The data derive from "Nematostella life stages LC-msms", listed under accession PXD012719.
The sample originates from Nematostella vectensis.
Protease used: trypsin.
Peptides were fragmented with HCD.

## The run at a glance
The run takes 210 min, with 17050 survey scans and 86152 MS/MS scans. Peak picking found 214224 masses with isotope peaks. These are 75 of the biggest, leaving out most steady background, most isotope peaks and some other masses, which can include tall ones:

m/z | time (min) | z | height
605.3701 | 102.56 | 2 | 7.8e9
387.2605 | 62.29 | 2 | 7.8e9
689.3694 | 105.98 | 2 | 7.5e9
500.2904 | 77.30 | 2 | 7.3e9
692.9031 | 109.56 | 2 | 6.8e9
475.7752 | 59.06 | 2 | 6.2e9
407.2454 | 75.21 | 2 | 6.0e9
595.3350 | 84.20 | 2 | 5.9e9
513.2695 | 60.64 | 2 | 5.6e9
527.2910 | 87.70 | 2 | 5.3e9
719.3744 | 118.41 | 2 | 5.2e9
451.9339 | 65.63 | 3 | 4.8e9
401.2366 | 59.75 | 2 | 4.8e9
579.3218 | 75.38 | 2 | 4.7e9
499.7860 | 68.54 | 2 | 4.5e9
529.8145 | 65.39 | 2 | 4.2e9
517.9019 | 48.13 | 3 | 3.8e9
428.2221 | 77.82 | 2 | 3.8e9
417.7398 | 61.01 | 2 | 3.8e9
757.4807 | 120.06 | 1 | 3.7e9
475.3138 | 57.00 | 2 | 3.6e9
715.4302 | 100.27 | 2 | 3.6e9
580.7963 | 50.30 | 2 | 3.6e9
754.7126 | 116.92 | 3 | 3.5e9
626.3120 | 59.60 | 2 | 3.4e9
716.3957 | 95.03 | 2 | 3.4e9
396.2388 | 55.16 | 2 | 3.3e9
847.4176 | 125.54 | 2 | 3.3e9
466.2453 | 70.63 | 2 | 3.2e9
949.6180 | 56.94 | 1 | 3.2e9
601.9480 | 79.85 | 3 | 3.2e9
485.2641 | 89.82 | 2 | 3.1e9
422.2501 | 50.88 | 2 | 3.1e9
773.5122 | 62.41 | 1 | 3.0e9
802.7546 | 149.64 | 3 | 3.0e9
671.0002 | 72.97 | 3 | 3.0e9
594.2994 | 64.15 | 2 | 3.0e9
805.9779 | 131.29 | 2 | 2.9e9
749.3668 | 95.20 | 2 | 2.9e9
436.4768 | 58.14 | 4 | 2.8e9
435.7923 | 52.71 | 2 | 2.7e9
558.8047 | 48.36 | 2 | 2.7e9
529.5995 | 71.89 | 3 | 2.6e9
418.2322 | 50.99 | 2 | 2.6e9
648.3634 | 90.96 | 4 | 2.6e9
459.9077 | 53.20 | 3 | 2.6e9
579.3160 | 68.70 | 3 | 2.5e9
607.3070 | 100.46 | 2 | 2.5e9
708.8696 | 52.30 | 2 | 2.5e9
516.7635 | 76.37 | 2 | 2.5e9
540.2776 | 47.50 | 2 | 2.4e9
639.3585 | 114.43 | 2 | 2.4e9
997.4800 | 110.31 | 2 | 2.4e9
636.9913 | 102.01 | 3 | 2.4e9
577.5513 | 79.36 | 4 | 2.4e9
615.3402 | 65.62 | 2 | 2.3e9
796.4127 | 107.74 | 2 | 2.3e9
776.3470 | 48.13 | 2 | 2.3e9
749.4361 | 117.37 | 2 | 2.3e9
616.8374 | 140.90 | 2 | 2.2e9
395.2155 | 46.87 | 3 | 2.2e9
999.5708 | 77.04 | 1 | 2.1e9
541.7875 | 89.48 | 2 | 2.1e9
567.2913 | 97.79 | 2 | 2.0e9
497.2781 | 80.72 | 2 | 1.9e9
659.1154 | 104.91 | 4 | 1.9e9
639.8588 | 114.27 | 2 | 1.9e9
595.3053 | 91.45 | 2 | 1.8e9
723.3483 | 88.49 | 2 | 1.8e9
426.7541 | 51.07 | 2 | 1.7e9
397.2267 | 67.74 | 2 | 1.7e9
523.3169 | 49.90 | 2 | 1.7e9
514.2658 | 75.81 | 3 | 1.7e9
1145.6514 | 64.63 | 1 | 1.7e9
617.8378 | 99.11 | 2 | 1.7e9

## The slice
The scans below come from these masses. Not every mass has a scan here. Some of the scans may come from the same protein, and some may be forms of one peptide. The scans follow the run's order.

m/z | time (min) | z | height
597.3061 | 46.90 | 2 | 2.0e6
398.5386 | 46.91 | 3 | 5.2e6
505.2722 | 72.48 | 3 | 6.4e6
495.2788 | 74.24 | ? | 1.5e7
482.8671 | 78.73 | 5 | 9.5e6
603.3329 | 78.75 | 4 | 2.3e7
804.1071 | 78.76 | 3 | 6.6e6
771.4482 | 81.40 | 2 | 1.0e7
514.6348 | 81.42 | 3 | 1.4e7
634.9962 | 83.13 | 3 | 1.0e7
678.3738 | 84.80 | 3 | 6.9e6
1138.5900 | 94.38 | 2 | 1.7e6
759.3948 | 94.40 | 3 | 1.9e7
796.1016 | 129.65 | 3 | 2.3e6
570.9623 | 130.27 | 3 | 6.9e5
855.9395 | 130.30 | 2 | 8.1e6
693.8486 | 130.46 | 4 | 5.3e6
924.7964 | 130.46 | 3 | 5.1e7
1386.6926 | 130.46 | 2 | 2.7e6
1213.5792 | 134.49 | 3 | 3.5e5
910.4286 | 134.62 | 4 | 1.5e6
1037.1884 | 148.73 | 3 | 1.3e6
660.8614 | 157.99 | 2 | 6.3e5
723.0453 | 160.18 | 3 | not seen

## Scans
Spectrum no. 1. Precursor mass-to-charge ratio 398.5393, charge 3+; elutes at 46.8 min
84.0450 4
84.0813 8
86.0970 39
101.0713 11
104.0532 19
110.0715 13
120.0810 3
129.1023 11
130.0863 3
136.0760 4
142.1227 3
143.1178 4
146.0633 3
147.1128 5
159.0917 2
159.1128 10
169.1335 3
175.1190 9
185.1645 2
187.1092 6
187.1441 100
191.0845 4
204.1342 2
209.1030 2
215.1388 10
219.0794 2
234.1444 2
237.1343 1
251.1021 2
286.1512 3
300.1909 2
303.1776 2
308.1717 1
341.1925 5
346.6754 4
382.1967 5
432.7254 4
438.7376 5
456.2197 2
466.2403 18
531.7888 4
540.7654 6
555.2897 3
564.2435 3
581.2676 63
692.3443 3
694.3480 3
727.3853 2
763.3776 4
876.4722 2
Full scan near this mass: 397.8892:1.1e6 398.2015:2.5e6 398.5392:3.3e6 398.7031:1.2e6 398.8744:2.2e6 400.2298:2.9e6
Ions assigned: 84.05 [imm(E-H2O)], 84.08 [imm(K-NH3)], 86.10 [imm(L/I)], 110.07 [imm(H)], 129.10 [y1-H2O], 130.09 [y1-NH3], 147.11 [y1], 159.09 [imm(W)], 234.14 [y2], 432.73 [y7(2+)], 540.77 [y9(2+)], 727.39 [y6]
Top hit: ISEHAVHWSK [99%]

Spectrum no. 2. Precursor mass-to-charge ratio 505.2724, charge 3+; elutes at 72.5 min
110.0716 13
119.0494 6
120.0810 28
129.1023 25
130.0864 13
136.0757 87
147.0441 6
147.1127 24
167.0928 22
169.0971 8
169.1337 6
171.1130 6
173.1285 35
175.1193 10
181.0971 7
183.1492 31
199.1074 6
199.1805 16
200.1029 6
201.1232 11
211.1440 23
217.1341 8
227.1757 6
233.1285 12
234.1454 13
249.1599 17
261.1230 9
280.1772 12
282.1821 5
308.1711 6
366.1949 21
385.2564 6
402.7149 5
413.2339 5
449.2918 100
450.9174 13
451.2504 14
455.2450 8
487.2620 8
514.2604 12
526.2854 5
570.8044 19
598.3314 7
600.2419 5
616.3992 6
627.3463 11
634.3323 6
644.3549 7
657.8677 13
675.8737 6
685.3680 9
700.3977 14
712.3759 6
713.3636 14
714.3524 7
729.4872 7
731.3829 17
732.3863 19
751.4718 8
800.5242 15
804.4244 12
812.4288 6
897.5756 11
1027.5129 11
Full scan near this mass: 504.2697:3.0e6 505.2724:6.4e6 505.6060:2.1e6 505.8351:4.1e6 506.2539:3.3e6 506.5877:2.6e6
Ions assigned: 110.07 [imm(H)], 129.10 [y1-H2O], 130.09 [y1-NH3], 136.08 [imm(Y)], 147.11 [y1], 233.13 [a2], 234.15 [y2], 261.12 [b2], 413.23 [y7(2+)], 450.92 [y12(3+)], 451.25 [y12(3+) iso1], 514.26 [y9(2+)], 526.29 [int PLLSD], 570.80 [y10(2+)], 598.33 [y5], 627.35 [y11(2+)], 675.87 [y12(2+)], 712.38 [y6], 1027.51 [y9]
Top hit: YPLLSDINHQVSK [99%]
Probably mixed in: IPAIKDIIK/2 at m/z 505.83, with 211.14 [b2], 282.18 [b3], 616.40 [y5], 729.49 [y6], 751.47 [b7], 800.52 [y7], 897.58 [y8]

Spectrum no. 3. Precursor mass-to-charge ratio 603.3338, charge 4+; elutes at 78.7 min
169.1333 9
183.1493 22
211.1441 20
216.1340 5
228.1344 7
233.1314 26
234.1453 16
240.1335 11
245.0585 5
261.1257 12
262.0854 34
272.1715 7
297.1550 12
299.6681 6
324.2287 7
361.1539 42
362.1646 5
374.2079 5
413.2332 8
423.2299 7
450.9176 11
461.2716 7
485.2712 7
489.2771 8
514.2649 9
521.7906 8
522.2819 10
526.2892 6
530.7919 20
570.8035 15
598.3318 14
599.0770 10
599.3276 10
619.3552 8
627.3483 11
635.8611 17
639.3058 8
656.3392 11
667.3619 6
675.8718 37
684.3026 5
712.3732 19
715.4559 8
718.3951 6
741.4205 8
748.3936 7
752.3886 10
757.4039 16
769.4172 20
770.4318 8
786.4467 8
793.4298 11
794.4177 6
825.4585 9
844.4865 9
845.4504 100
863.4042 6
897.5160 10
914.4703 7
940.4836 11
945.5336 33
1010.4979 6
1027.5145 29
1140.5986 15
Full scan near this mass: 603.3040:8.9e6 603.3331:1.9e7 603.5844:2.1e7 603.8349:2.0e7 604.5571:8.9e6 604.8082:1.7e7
Relative to scan 2, the neutral mass is about 896.51 Da heavier. Recurring here: scan 2's y6, y7(2+), y9, y9(2+), y10(2+), y11(2+), y12(2+) and y12(3+).
Ions assigned: 183.15 [int PL-CO], 211.14 [int PL], 216.13 [y2-H2O], 228.13 [int NL], 234.15 [y2], 240.13 [b2-H2O], 261.13 [int YP], 297.16 [b3-H2O], 299.67 [y5(2+)], 324.23 [int PLL], 374.21 [int YPL], 413.23 [y7(2+)], 450.92 [y12(3+)], 461.27 [y4], 485.27 [b5], 514.26 [y9(2+)], 521.79 [b10-H2O(2+)], 522.28 [b10-NH3(2+)], 526.29 [int PLLSD], 530.79 [b10(2+)], 570.80 [y10(2+)], 598.33 [y5], 599.08 [prec-NH3(4+)], 599.33 [prec-NH3(4+) iso1], 627.35 [y11(2+)], 635.86 [b12(2+)], 639.31 [b7-NH3], 656.34 [b7], 667.36 [y12-NH3(2+)], 675.87 [y12(2+)], 712.37 [y6], 718.40 [y20(3+)], 741.42 [a8], 748.39 [y13-H2O(2+)], 752.39 [b8-NH3], 757.40 [y13(2+)], 769.42 [b8], 793.43 [b15(2+)], 825.46 [y7], 897.52 [b9], 940.48 [y8], 1010.50 [y9-NH3], 1027.51 [y9], 1140.60 [y10]
Top hit: KEGGLGNLKYPLLSDINHQVSK [99%]

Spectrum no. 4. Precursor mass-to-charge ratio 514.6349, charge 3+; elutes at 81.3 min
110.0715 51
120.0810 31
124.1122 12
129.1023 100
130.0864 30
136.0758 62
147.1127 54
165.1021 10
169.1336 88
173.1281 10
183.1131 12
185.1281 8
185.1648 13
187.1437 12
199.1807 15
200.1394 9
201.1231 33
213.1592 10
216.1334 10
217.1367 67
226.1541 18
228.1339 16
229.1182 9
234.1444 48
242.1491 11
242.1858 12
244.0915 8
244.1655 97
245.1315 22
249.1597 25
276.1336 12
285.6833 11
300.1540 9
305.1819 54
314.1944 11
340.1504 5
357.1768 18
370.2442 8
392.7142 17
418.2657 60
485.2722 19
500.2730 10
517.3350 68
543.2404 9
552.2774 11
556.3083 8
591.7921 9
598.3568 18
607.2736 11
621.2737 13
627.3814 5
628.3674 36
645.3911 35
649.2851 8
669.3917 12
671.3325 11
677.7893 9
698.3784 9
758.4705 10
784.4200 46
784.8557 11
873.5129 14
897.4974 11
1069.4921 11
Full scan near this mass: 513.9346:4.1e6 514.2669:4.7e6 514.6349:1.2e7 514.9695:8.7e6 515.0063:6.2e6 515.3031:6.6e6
Ions assigned: 129.10 [y1-H2O], 130.09 [y1-NH3], 147.11 [y1], 185.13 [int LA], 185.16 [int VL-CO], 200.14 [int QV-CO], 201.12 [y4-NH3(2+)], 213.16 [int VL], 216.13 [y2-H2O], 228.13 [int QV], 229.12 [int DL], 234.14 [y2], 242.15 [int LQ], 242.19 [b2], 244.09 [int QD], 300.15 [int DLA], 305.18 [y3], 314.19 [y6-H2O(2+)], 357.18 [int QDL], 370.24 [b3], 392.71 [b7(2+)], 418.27 [y4], 485.27 [b4], 517.34 [y5], 598.36 [b5], 627.38 [y6-H2O], 628.37 [y6-NH3], 645.39 [y6], 669.39 [b6], 758.47 [y7], 784.42 [b7], 897.50 [b8]
Top hit: LKQDLADLQVLASK [99%]

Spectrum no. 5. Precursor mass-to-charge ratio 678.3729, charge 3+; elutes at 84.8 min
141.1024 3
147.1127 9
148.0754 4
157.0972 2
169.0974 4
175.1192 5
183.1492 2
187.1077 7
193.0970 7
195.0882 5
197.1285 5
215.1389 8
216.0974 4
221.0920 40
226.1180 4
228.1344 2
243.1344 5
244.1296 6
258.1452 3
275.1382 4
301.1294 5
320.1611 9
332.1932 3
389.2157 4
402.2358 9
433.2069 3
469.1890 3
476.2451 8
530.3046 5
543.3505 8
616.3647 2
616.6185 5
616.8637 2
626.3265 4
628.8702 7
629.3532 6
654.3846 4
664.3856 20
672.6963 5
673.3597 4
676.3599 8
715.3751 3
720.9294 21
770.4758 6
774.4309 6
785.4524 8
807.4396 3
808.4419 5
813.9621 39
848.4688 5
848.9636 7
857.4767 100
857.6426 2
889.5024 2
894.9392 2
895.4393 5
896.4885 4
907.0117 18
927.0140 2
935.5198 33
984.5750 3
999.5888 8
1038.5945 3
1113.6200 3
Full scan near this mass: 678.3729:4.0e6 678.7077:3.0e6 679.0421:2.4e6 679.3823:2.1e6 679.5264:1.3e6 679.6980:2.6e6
Ions assigned: 147.11 [y1], 157.10 [int GV], 169.10 [int VS-H2O], 187.11 [int VS], 193.10 [a2], 215.14 [int EL-CO], 221.09 [b2], 226.12 [int GVS-H2O], 243.13 [int EL], 244.13 [int GVS], 258.15 [y2-NH3], 320.16 [b3], 332.19 [y3], 389.22 [y4], 476.25 [y5], 628.87 [y12(2+)], 664.39 [y13(2+)], 672.70 [prec-NH3(3+)], 676.36 [y7], 720.93 [y14(2+)], 785.45 [y15(2+)], 813.96 [y16(2+)], 848.47 [y17-H2O(2+)], 848.96 [y17-NH3(2+)], 857.48 [y17(2+)], 907.01 [y18(2+)], 927.01 [y19-NH3(2+)], 935.52 [y19(2+)], 999.59 [y10]
Top hit: YGVSGELATRPIISLSGGQK [99%]

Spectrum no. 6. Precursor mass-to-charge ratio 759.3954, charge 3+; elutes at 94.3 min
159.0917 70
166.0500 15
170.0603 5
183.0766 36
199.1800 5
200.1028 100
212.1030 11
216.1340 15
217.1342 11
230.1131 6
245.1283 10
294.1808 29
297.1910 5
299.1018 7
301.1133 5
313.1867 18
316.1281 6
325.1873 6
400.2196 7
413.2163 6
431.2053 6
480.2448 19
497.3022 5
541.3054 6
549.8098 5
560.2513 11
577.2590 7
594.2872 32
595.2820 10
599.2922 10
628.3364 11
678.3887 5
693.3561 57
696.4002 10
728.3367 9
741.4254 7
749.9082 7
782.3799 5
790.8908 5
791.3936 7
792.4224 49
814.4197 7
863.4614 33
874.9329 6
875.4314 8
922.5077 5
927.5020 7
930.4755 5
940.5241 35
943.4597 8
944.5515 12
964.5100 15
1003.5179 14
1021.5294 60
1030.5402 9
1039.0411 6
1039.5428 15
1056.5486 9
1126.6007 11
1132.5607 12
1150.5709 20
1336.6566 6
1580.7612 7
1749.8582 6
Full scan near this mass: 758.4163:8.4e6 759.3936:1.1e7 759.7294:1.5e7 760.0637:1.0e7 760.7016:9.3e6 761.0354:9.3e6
Ions assigned: 159.09 [imm(W)], 183.08 [b2-NH3], 200.10 [b2], 212.10 [int GTA-H2O], 216.13 [int SK], 217.13 [int PF-CO], 230.11 [int GTA], 245.13 [int PF], 294.18 [y2], 297.19 [int KPA], 301.11 [int NGE], 313.19 [b3], 316.13 [int WE], 400.22 [b4], 413.22 [int PAPF], 431.21 [int PFW], 480.24 [y4], 560.25 [int PFWE], 577.26 [y5-NH3], 594.29 [y5], 678.39 [b7-H2O], 693.36 [y6], 696.40 [b7], 728.34 [int PAPFWE], 782.38 [y14-NH3(2+)], 790.89 [y14(2+)], 791.39 [y14(2+) iso1], 792.42 [y7], 863.46 [y8], 874.93 [y16(2+)], 875.43 [y16(2+) iso1], 922.51 [b9-H2O], 930.48 [y17-NH3(2+)], 940.52 [b9], 964.51 [y9], 1003.52 [y10-H2O], 1021.53 [y10], 1039.04 [y19(2+)], 1126.60 [b10], 1132.56 [y11-H2O], 1150.57 [y11], 1336.66 [y12], 1580.76 [y14]
Top hit: AQISKPAPFWEGTAVVNGEFK [99%]

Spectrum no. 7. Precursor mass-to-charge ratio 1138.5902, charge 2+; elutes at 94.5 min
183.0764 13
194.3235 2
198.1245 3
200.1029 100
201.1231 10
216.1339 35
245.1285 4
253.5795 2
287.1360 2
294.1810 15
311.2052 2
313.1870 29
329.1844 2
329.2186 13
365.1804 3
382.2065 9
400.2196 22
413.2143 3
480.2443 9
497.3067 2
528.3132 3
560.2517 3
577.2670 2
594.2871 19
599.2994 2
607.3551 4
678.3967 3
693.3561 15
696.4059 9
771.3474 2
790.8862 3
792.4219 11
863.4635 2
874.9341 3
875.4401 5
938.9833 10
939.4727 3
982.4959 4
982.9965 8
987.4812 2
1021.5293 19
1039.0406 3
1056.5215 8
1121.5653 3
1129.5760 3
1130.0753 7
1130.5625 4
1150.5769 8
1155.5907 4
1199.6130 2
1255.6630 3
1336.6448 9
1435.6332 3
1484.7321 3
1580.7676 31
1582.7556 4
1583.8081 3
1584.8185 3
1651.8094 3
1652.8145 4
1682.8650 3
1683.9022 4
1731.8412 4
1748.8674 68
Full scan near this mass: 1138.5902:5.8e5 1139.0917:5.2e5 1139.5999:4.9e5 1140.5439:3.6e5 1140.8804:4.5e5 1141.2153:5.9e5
The same neutral mass as scan 6, in a different charge state and at about the same time. Shared peaks include that scan's y8, y10, y11, y12, y14, y14(2+), y16(2+) and y19(2+).
Ions assigned: 183.08 [b2-NH3], 198.12 [int SK-H2O], 200.10 [b2], 201.12 [int IS], 216.13 [int SK], 245.13 [int PF], 294.18 [y2], 311.21 [int ISK-H2O], 313.19 [b3], 329.18 [int QIS], 329.22 [int ISK], 382.21 [b4-H2O], 400.22 [b4], 413.21 [int PAPF], 480.24 [y4], 528.31 [b5], 560.25 [int PFWE], 577.27 [y5-NH3], 594.29 [y5], 599.30 [int PAPFW], 607.36 [b6-H2O], 678.40 [b7-H2O], 693.36 [y6], 696.41 [b7], 790.89 [y14(2+)], 792.42 [y7], 863.46 [y8], 874.93 [y16(2+)], 875.44 [y16(2+) iso1], 938.98 [y17(2+)], 982.50 [y18(2+)], 983.00 [b19-H2O(2+)], 1021.53 [y10], 1039.04 [y19(2+)], 1056.52 [b20-H2O(2+)], 1129.58 [prec-H2O(2+)], 1130.08 [prec-NH3(2+)], 1150.58 [y11], 1255.66 [b11], 1336.64 [y12], 1484.73 [b14], 1580.77 [y14], 1583.81 [b15], 1584.82 [b15 iso1], 1651.81 [y15], 1652.81 [y15 iso1], 1682.87 [b16], 1731.84 [y16-NH3], 1748.87 [y16]
Top hit: AQISKPAPFWEGTAVVNGEFK [99%]

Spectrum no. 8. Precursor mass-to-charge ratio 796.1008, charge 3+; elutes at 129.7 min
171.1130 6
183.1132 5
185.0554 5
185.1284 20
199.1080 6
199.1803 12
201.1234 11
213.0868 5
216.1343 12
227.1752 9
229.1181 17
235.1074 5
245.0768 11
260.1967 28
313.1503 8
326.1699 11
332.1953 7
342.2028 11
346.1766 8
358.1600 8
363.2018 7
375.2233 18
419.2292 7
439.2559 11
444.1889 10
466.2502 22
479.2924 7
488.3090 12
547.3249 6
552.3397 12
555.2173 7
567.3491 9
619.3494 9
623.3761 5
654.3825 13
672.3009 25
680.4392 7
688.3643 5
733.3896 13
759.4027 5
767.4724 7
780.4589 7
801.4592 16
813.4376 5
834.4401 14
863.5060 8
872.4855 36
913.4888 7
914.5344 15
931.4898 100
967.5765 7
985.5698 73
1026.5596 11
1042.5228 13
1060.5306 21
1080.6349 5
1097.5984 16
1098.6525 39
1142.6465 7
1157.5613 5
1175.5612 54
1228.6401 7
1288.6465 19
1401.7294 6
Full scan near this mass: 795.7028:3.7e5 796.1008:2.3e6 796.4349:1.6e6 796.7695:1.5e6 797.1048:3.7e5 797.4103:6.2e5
Ions assigned: 171.11 [int PT-CO], 185.13 [b2], 199.11 [int PT], 199.18 [int LL-CO], 201.12 [int DL-CO], 213.09 [int PD], 216.13 [int SK], 227.18 [int LL], 229.12 [int DL], 235.11 [int FS], 245.08 [int DE], 260.20 [y2], 313.15 [int PTN], 326.17 [int PDL], 332.20 [b3], 342.20 [int DLL], 358.16 [int LDE], 363.20 [int FSK], 375.22 [y3], 419.23 [b4], 439.26 [int PDLL], 444.19 [int PTNM], 466.25 [y8(2+)], 488.31 [y4], 547.32 [b5], 552.34 [int PDLLL], 619.35 [y5], 672.30 [int PTNMLD], 733.39 [y6], 759.40 [b7], 834.44 [y7], 872.49 [b8], 913.49 [y8-H2O], 931.49 [y8], 985.57 [b9], 1042.52 [y9-H2O], 1060.53 [y9], 1080.63 [b10-H2O], 1098.65 [b10], 1157.56 [y10-H2O], 1175.56 [y10], 1288.65 [y11], 1401.73 [y12]
Top hit: ALFSKPDLLLLDEPTNMLDLK [99%]

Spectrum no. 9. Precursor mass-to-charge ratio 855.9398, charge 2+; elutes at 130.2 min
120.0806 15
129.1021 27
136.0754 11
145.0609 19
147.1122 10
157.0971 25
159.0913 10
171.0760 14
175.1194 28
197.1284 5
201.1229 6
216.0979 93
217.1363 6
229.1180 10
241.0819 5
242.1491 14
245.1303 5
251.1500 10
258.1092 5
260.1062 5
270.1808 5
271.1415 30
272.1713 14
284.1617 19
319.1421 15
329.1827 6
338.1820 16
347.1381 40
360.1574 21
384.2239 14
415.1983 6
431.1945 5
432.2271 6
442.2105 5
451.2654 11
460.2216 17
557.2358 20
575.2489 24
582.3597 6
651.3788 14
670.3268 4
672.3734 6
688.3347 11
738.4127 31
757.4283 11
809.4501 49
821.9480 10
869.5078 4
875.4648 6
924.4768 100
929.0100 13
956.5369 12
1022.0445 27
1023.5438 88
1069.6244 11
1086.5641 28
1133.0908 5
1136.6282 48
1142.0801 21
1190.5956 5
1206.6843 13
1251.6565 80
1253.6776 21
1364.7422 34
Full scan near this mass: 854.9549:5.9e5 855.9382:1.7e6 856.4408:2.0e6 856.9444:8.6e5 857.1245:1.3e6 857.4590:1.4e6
Ions assigned: 136.08 [imm(Y)], 145.06 [b2], 175.12 [y1], 201.12 [int SL], 216.10 [b3], 217.14 [int ML-CO], 229.12 [int LD], 245.13 [int ML], 260.11 [int GAM], 319.14 [a4], 338.18 [y2], 347.14 [b4], 360.16 [int MLD], 431.19 [int AMLD], 432.23 [a5], 442.21 [b5-H2O], 451.27 [y3], 460.22 [b5], 557.24 [b6-H2O], 575.25 [b6], 651.38 [y5], 670.33 [b7-H2O], 688.33 [b7], 738.41 [y6], 809.45 [y7], 924.48 [y8], 1023.54 [y9], 1136.63 [y10], 1251.66 [y11], 1364.74 [y12]
Top hit: SGAMLDLVDASSLLYR [99%]

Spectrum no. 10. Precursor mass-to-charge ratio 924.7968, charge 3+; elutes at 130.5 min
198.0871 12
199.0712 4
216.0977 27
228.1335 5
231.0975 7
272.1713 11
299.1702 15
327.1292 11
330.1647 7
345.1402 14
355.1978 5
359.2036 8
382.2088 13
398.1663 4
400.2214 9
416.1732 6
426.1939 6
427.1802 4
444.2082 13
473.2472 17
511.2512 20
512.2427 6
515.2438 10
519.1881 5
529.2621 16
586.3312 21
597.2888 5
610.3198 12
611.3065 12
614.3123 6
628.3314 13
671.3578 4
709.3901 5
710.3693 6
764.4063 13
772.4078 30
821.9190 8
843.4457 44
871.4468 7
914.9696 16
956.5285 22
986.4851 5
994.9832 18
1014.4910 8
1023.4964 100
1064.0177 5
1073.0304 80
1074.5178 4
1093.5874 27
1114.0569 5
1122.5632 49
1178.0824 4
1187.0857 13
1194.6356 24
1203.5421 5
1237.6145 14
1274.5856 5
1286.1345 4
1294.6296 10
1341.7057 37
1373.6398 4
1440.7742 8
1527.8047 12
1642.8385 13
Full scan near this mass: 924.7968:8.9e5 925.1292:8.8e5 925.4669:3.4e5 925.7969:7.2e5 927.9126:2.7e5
Ions assigned: 198.09 [int NT-H2O], 216.10 [int NT], 228.13 [int IN], 231.10 [int TE], 272.17 [y2], 299.17 [b3], 327.13 [int NTE-H2O], 330.16 [int TEV], 345.14 [int NTE], 359.20 [y3], 382.21 [b4-H2O], 400.22 [b4], 444.21 [int NTEV], 473.25 [y4], 511.25 [b5-H2O], 529.26 [b5], 586.33 [y5], 610.32 [b6-H2O], 611.31 [b6-NH3], 628.33 [b6], 671.36 [y11(2+)], 709.39 [b7-H2O], 710.37 [b7-NH3], 764.41 [y13(2+)], 772.41 [y6], 821.92 [y14(2+)], 843.45 [y7], 871.45 [y15(2+)], 914.97 [y16(2+)], 956.53 [y8], 994.98 [y17(2+)], 1014.49 [y18-H2O(2+)], 1023.50 [y18(2+)], 1064.02 [y19-H2O(2+)], 1073.03 [y19(2+)], 1093.59 [y9], 1114.06 [y20-NH3(2+)], 1122.56 [y20(2+)], 1178.08 [y21-H2O(2+)], 1187.09 [y21(2+)], 1194.64 [y10], 1237.61 [y22(2+)], 1294.63 [y23(2+)], 1341.71 [y11], 1440.77 [y12], 1527.80 [y13], 1642.84 [y14]
Top hit: AINTEVVGC[Carbamidomethyl]SVDSVFTHLAWINSPR [99%]

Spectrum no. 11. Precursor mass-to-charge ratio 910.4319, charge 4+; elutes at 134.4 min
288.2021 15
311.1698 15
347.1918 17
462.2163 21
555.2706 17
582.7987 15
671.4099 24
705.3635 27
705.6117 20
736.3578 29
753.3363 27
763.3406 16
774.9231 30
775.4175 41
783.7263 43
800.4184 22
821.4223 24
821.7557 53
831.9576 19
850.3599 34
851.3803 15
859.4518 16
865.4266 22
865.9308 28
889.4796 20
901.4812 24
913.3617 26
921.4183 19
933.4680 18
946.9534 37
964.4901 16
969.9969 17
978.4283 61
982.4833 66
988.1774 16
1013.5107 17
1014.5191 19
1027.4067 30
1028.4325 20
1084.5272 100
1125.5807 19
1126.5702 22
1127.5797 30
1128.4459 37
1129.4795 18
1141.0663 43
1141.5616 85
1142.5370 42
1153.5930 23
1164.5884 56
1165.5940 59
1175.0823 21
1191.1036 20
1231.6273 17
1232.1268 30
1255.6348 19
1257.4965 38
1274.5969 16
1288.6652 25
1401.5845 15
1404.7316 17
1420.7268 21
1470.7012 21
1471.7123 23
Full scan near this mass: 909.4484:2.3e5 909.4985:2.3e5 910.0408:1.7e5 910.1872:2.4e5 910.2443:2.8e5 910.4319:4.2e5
Ions assigned: 347.19 [y3], 462.22 [y4], 555.27 [b4], 753.34 [y6], 865.43 [b14(2+)], 865.93 [b14(2+) iso1], 913.36 [y7], 946.95 [b15(2+)], 982.48 [b16(2+)], 1027.41 [y8], 1084.53 [b18(2+)], 1128.45 [y9], 1141.07 [b19(2+)], 1141.56 [b19(2+) iso1], 1257.50 [y10], 1274.60 [b10-NH3], 1404.73 [b11]
Top hit: WRPDLPLYSYLHGMYAFGLVETNC[Carbamidomethyl]YQDAEK as its M+2 isotope [90%]

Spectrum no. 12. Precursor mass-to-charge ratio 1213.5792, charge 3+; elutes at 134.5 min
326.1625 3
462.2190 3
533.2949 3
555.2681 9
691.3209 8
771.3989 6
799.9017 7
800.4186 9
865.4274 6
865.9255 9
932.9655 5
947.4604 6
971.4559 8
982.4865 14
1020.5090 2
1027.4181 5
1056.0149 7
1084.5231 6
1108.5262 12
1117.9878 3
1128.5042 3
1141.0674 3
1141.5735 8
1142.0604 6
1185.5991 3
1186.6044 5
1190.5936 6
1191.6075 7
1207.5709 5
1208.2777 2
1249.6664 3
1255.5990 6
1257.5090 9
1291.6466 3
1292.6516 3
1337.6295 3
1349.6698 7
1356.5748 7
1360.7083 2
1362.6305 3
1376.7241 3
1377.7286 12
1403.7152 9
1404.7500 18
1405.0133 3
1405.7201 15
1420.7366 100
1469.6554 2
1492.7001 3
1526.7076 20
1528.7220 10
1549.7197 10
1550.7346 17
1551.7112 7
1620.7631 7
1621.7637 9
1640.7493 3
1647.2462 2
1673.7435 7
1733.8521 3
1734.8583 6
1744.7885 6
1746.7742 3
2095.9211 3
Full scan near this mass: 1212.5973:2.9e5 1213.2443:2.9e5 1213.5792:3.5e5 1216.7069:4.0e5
Ions assigned: 326.16 [b2-NH3], 462.22 [y4], 555.27 [b4], 771.40 [b12(2+)], 799.90 [b13(2+)], 865.43 [b14(2+)], 865.93 [b14(2+) iso1], 982.49 [b16(2+)], 1027.42 [y8], 1056.01 [b17(2+)], 1084.52 [b18(2+)], 1141.07 [b19(2+)], 1141.57 [b19(2+) iso1], 1190.59 [b20(2+)], 1257.51 [y10], 1291.65 [b10], 1292.65 [b10 iso1], 1356.57 [y11], 1404.75 [b11], 1469.66 [y12], 1673.74 [y14], 1744.79 [y15], 2095.92 [y18]
Top hit: WRPDLPLYSYLHGMYAFGLVETNC[Carbamidomethyl]YQDAEK as its M+2 isotope [90%]

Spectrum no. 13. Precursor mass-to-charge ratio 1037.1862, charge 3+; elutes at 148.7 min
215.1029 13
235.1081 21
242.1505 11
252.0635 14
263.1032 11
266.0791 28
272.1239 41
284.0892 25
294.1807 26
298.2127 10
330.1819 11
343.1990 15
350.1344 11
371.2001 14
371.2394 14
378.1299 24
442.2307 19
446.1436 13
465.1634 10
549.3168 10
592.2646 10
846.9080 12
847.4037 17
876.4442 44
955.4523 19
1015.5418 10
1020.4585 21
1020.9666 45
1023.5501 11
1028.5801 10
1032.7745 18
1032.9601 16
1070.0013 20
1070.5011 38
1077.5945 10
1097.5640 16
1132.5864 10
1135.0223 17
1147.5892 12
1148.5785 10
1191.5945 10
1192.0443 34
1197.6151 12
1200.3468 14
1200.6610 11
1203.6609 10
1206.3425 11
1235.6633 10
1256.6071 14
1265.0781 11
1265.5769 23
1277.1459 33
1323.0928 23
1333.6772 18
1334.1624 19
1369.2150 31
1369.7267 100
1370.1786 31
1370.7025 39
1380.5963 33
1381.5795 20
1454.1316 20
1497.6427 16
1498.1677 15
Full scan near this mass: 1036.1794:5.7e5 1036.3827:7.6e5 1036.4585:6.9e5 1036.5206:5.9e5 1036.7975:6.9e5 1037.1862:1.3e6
Ions assigned: 215.10 [b2], 272.12 [b3], 371.24 [y3], 442.23 [b5], 1023.55 [y19(2+)], 1132.59 [y21(2+)], 1192.04 [b23(2+)], 1277.15 [y23(2+)], 1333.68 [y24(2+)], 1369.22 [y25(2+)], 1369.73 [y25(2+) iso1]
Top hit: DVGVAIC[Carbamidomethyl]EAFEMADKGDFAGAVELLKPVR as its M+2 isotope [90%]

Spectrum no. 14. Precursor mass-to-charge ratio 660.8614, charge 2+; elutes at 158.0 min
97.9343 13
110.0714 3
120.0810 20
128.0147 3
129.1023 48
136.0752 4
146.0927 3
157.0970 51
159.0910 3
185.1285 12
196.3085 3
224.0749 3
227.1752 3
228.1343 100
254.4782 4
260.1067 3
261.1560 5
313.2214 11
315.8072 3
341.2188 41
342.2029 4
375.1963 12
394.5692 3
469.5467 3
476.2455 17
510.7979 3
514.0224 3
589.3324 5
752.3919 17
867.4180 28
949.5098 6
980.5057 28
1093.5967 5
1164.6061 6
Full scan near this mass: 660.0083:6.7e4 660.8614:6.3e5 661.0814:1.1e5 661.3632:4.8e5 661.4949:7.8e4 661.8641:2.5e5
Ions assigned: 129.10 [a1], 136.08 [imm(Y)], 157.10 [b1], 185.13 [int AL], 228.13 [b2], 313.22 [a3], 341.22 [b3], 342.20 [int LDL], 752.39 [y6], 980.51 [y8], 1093.60 [y9]
Top hit: [Carbamyl]-LALDLEIATYR [25%]; else [Carbamyl]-LALLDEIATYR [10%]
These differ by one swap of neighbours.

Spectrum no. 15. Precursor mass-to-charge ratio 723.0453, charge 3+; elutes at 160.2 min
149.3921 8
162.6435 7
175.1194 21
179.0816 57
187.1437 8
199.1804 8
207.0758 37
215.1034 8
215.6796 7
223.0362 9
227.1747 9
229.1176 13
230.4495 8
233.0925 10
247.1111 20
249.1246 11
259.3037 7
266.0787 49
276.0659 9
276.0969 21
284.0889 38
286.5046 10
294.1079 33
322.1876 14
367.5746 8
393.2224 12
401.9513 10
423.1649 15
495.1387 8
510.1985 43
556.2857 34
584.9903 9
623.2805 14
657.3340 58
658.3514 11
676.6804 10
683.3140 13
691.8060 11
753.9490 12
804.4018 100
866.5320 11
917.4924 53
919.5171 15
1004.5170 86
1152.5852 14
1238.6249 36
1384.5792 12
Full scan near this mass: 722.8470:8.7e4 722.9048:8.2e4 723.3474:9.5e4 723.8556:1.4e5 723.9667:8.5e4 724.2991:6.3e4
Ions assigned: none made
Top hit: no reliable match

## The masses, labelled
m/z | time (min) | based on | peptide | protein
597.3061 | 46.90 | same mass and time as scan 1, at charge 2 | ISEHAVHWSK | thioredoxin-dependent peroxiredoxin (A7SC77)
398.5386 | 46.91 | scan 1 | ISEHAVHWSK | thioredoxin-dependent peroxiredoxin (A7SC77)
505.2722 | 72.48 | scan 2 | YPLLSDINHQVSK | thioredoxin-dependent peroxiredoxin (A7SC77)
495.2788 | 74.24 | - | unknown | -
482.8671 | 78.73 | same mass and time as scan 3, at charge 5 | KEGGLGNLKYPLLSDINHQVSK | thioredoxin-dependent peroxiredoxin (A7SC77)
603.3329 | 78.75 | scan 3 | KEGGLGNLKYPLLSDINHQVSK | thioredoxin-dependent peroxiredoxin (A7SC77)
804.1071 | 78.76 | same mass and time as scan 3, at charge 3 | KEGGLGNLKYPLLSDINHQVSK | thioredoxin-dependent peroxiredoxin (A7SC77)
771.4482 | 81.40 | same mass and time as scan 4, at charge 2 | LKQDLADLQVLASK | Tetratricopeptide repeat protein 38 (A7T1J3)
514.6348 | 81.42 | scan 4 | LKQDLADLQVLASK | Tetratricopeptide repeat protein 38 (A7T1J3)
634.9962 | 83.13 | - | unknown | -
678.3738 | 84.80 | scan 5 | YGVSGELATRPIISLSGGQK | ATP-binding cassette sub-family F member 3 (A7SJ11)
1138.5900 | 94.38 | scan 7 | AQISKPAPFWEGTAVVNGEFK | thioredoxin-dependent peroxiredoxin (A7SC77)
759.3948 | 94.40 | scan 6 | AQISKPAPFWEGTAVVNGEFK | thioredoxin-dependent peroxiredoxin (A7SC77)
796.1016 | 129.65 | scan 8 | ALFSKPDLLLLDEPTNMLDLK | ATP-binding cassette sub-family F member 3 (A7SJ11)
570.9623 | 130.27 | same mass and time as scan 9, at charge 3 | SGAMLDLVDASSLLYR | Tetratricopeptide repeat protein 38 (A7T1J3)
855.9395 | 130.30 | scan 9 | SGAMLDLVDASSLLYR | Tetratricopeptide repeat protein 38 (A7T1J3)
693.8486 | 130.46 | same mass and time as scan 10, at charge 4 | AINTEVVGC[Carbamidomethyl]SVDSVFTHLAWINSPR | thioredoxin-dependent peroxiredoxin (A7SC77)
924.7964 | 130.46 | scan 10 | AINTEVVGC[Carbamidomethyl]SVDSVFTHLAWINSPR | thioredoxin-dependent peroxiredoxin (A7SC77)
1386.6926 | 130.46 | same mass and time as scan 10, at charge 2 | AINTEVVGC[Carbamidomethyl]SVDSVFTHLAWINSPR | thioredoxin-dependent peroxiredoxin (A7SC77)
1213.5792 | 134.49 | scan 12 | WRPDLPLYSYLHGMYAFGLVETNC[Carbamidomethyl]YQDAEK as its M+2 isotope | Tetratricopeptide repeat protein 38 (A7T1J3)
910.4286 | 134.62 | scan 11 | WRPDLPLYSYLHGMYAFGLVETNC[Carbamidomethyl]YQDAEK as its M+2 isotope | Tetratricopeptide repeat protein 38 (A7T1J3)
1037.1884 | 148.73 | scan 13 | DVGVAIC[Carbamidomethyl]EAFEMADKGDFAGAVELLKPVR as its M+2 isotope | Tetratricopeptide repeat protein 38 (A7T1J3)
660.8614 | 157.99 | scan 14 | [Carbamyl]-LALDLEIATYR (only a guess) | KRT1 of Homo sapiens (or a close relative), a contaminant, if the peptide is right
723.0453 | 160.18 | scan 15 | unknown | -

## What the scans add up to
- Scans 1, 2, 3, 6, 7 and 10: 5 peptides of thioredoxin-dependent peroxiredoxin (NEMVEDRAFT_v1g188090, A7SC77). These scans cover residues 44-74 and 115-161 of its 251 residues.
- Scans 4, 9, 11, 12 and 13: 4 peptides of Tetratricopeptide repeat protein 38 (NEMVEDRAFT_v1g141816, A7T1J3). These scans cover residues 52-65, 135-164, 248-263 and 335-363 of its 382 residues.
- Scans 5 and 8: 2 peptides of ATP-binding cassette sub-family F member 3 (NEMVEDRAFT_v1g190285, A7SJ11). These scans cover residues 277-297 and 532-551 of its 641 residues.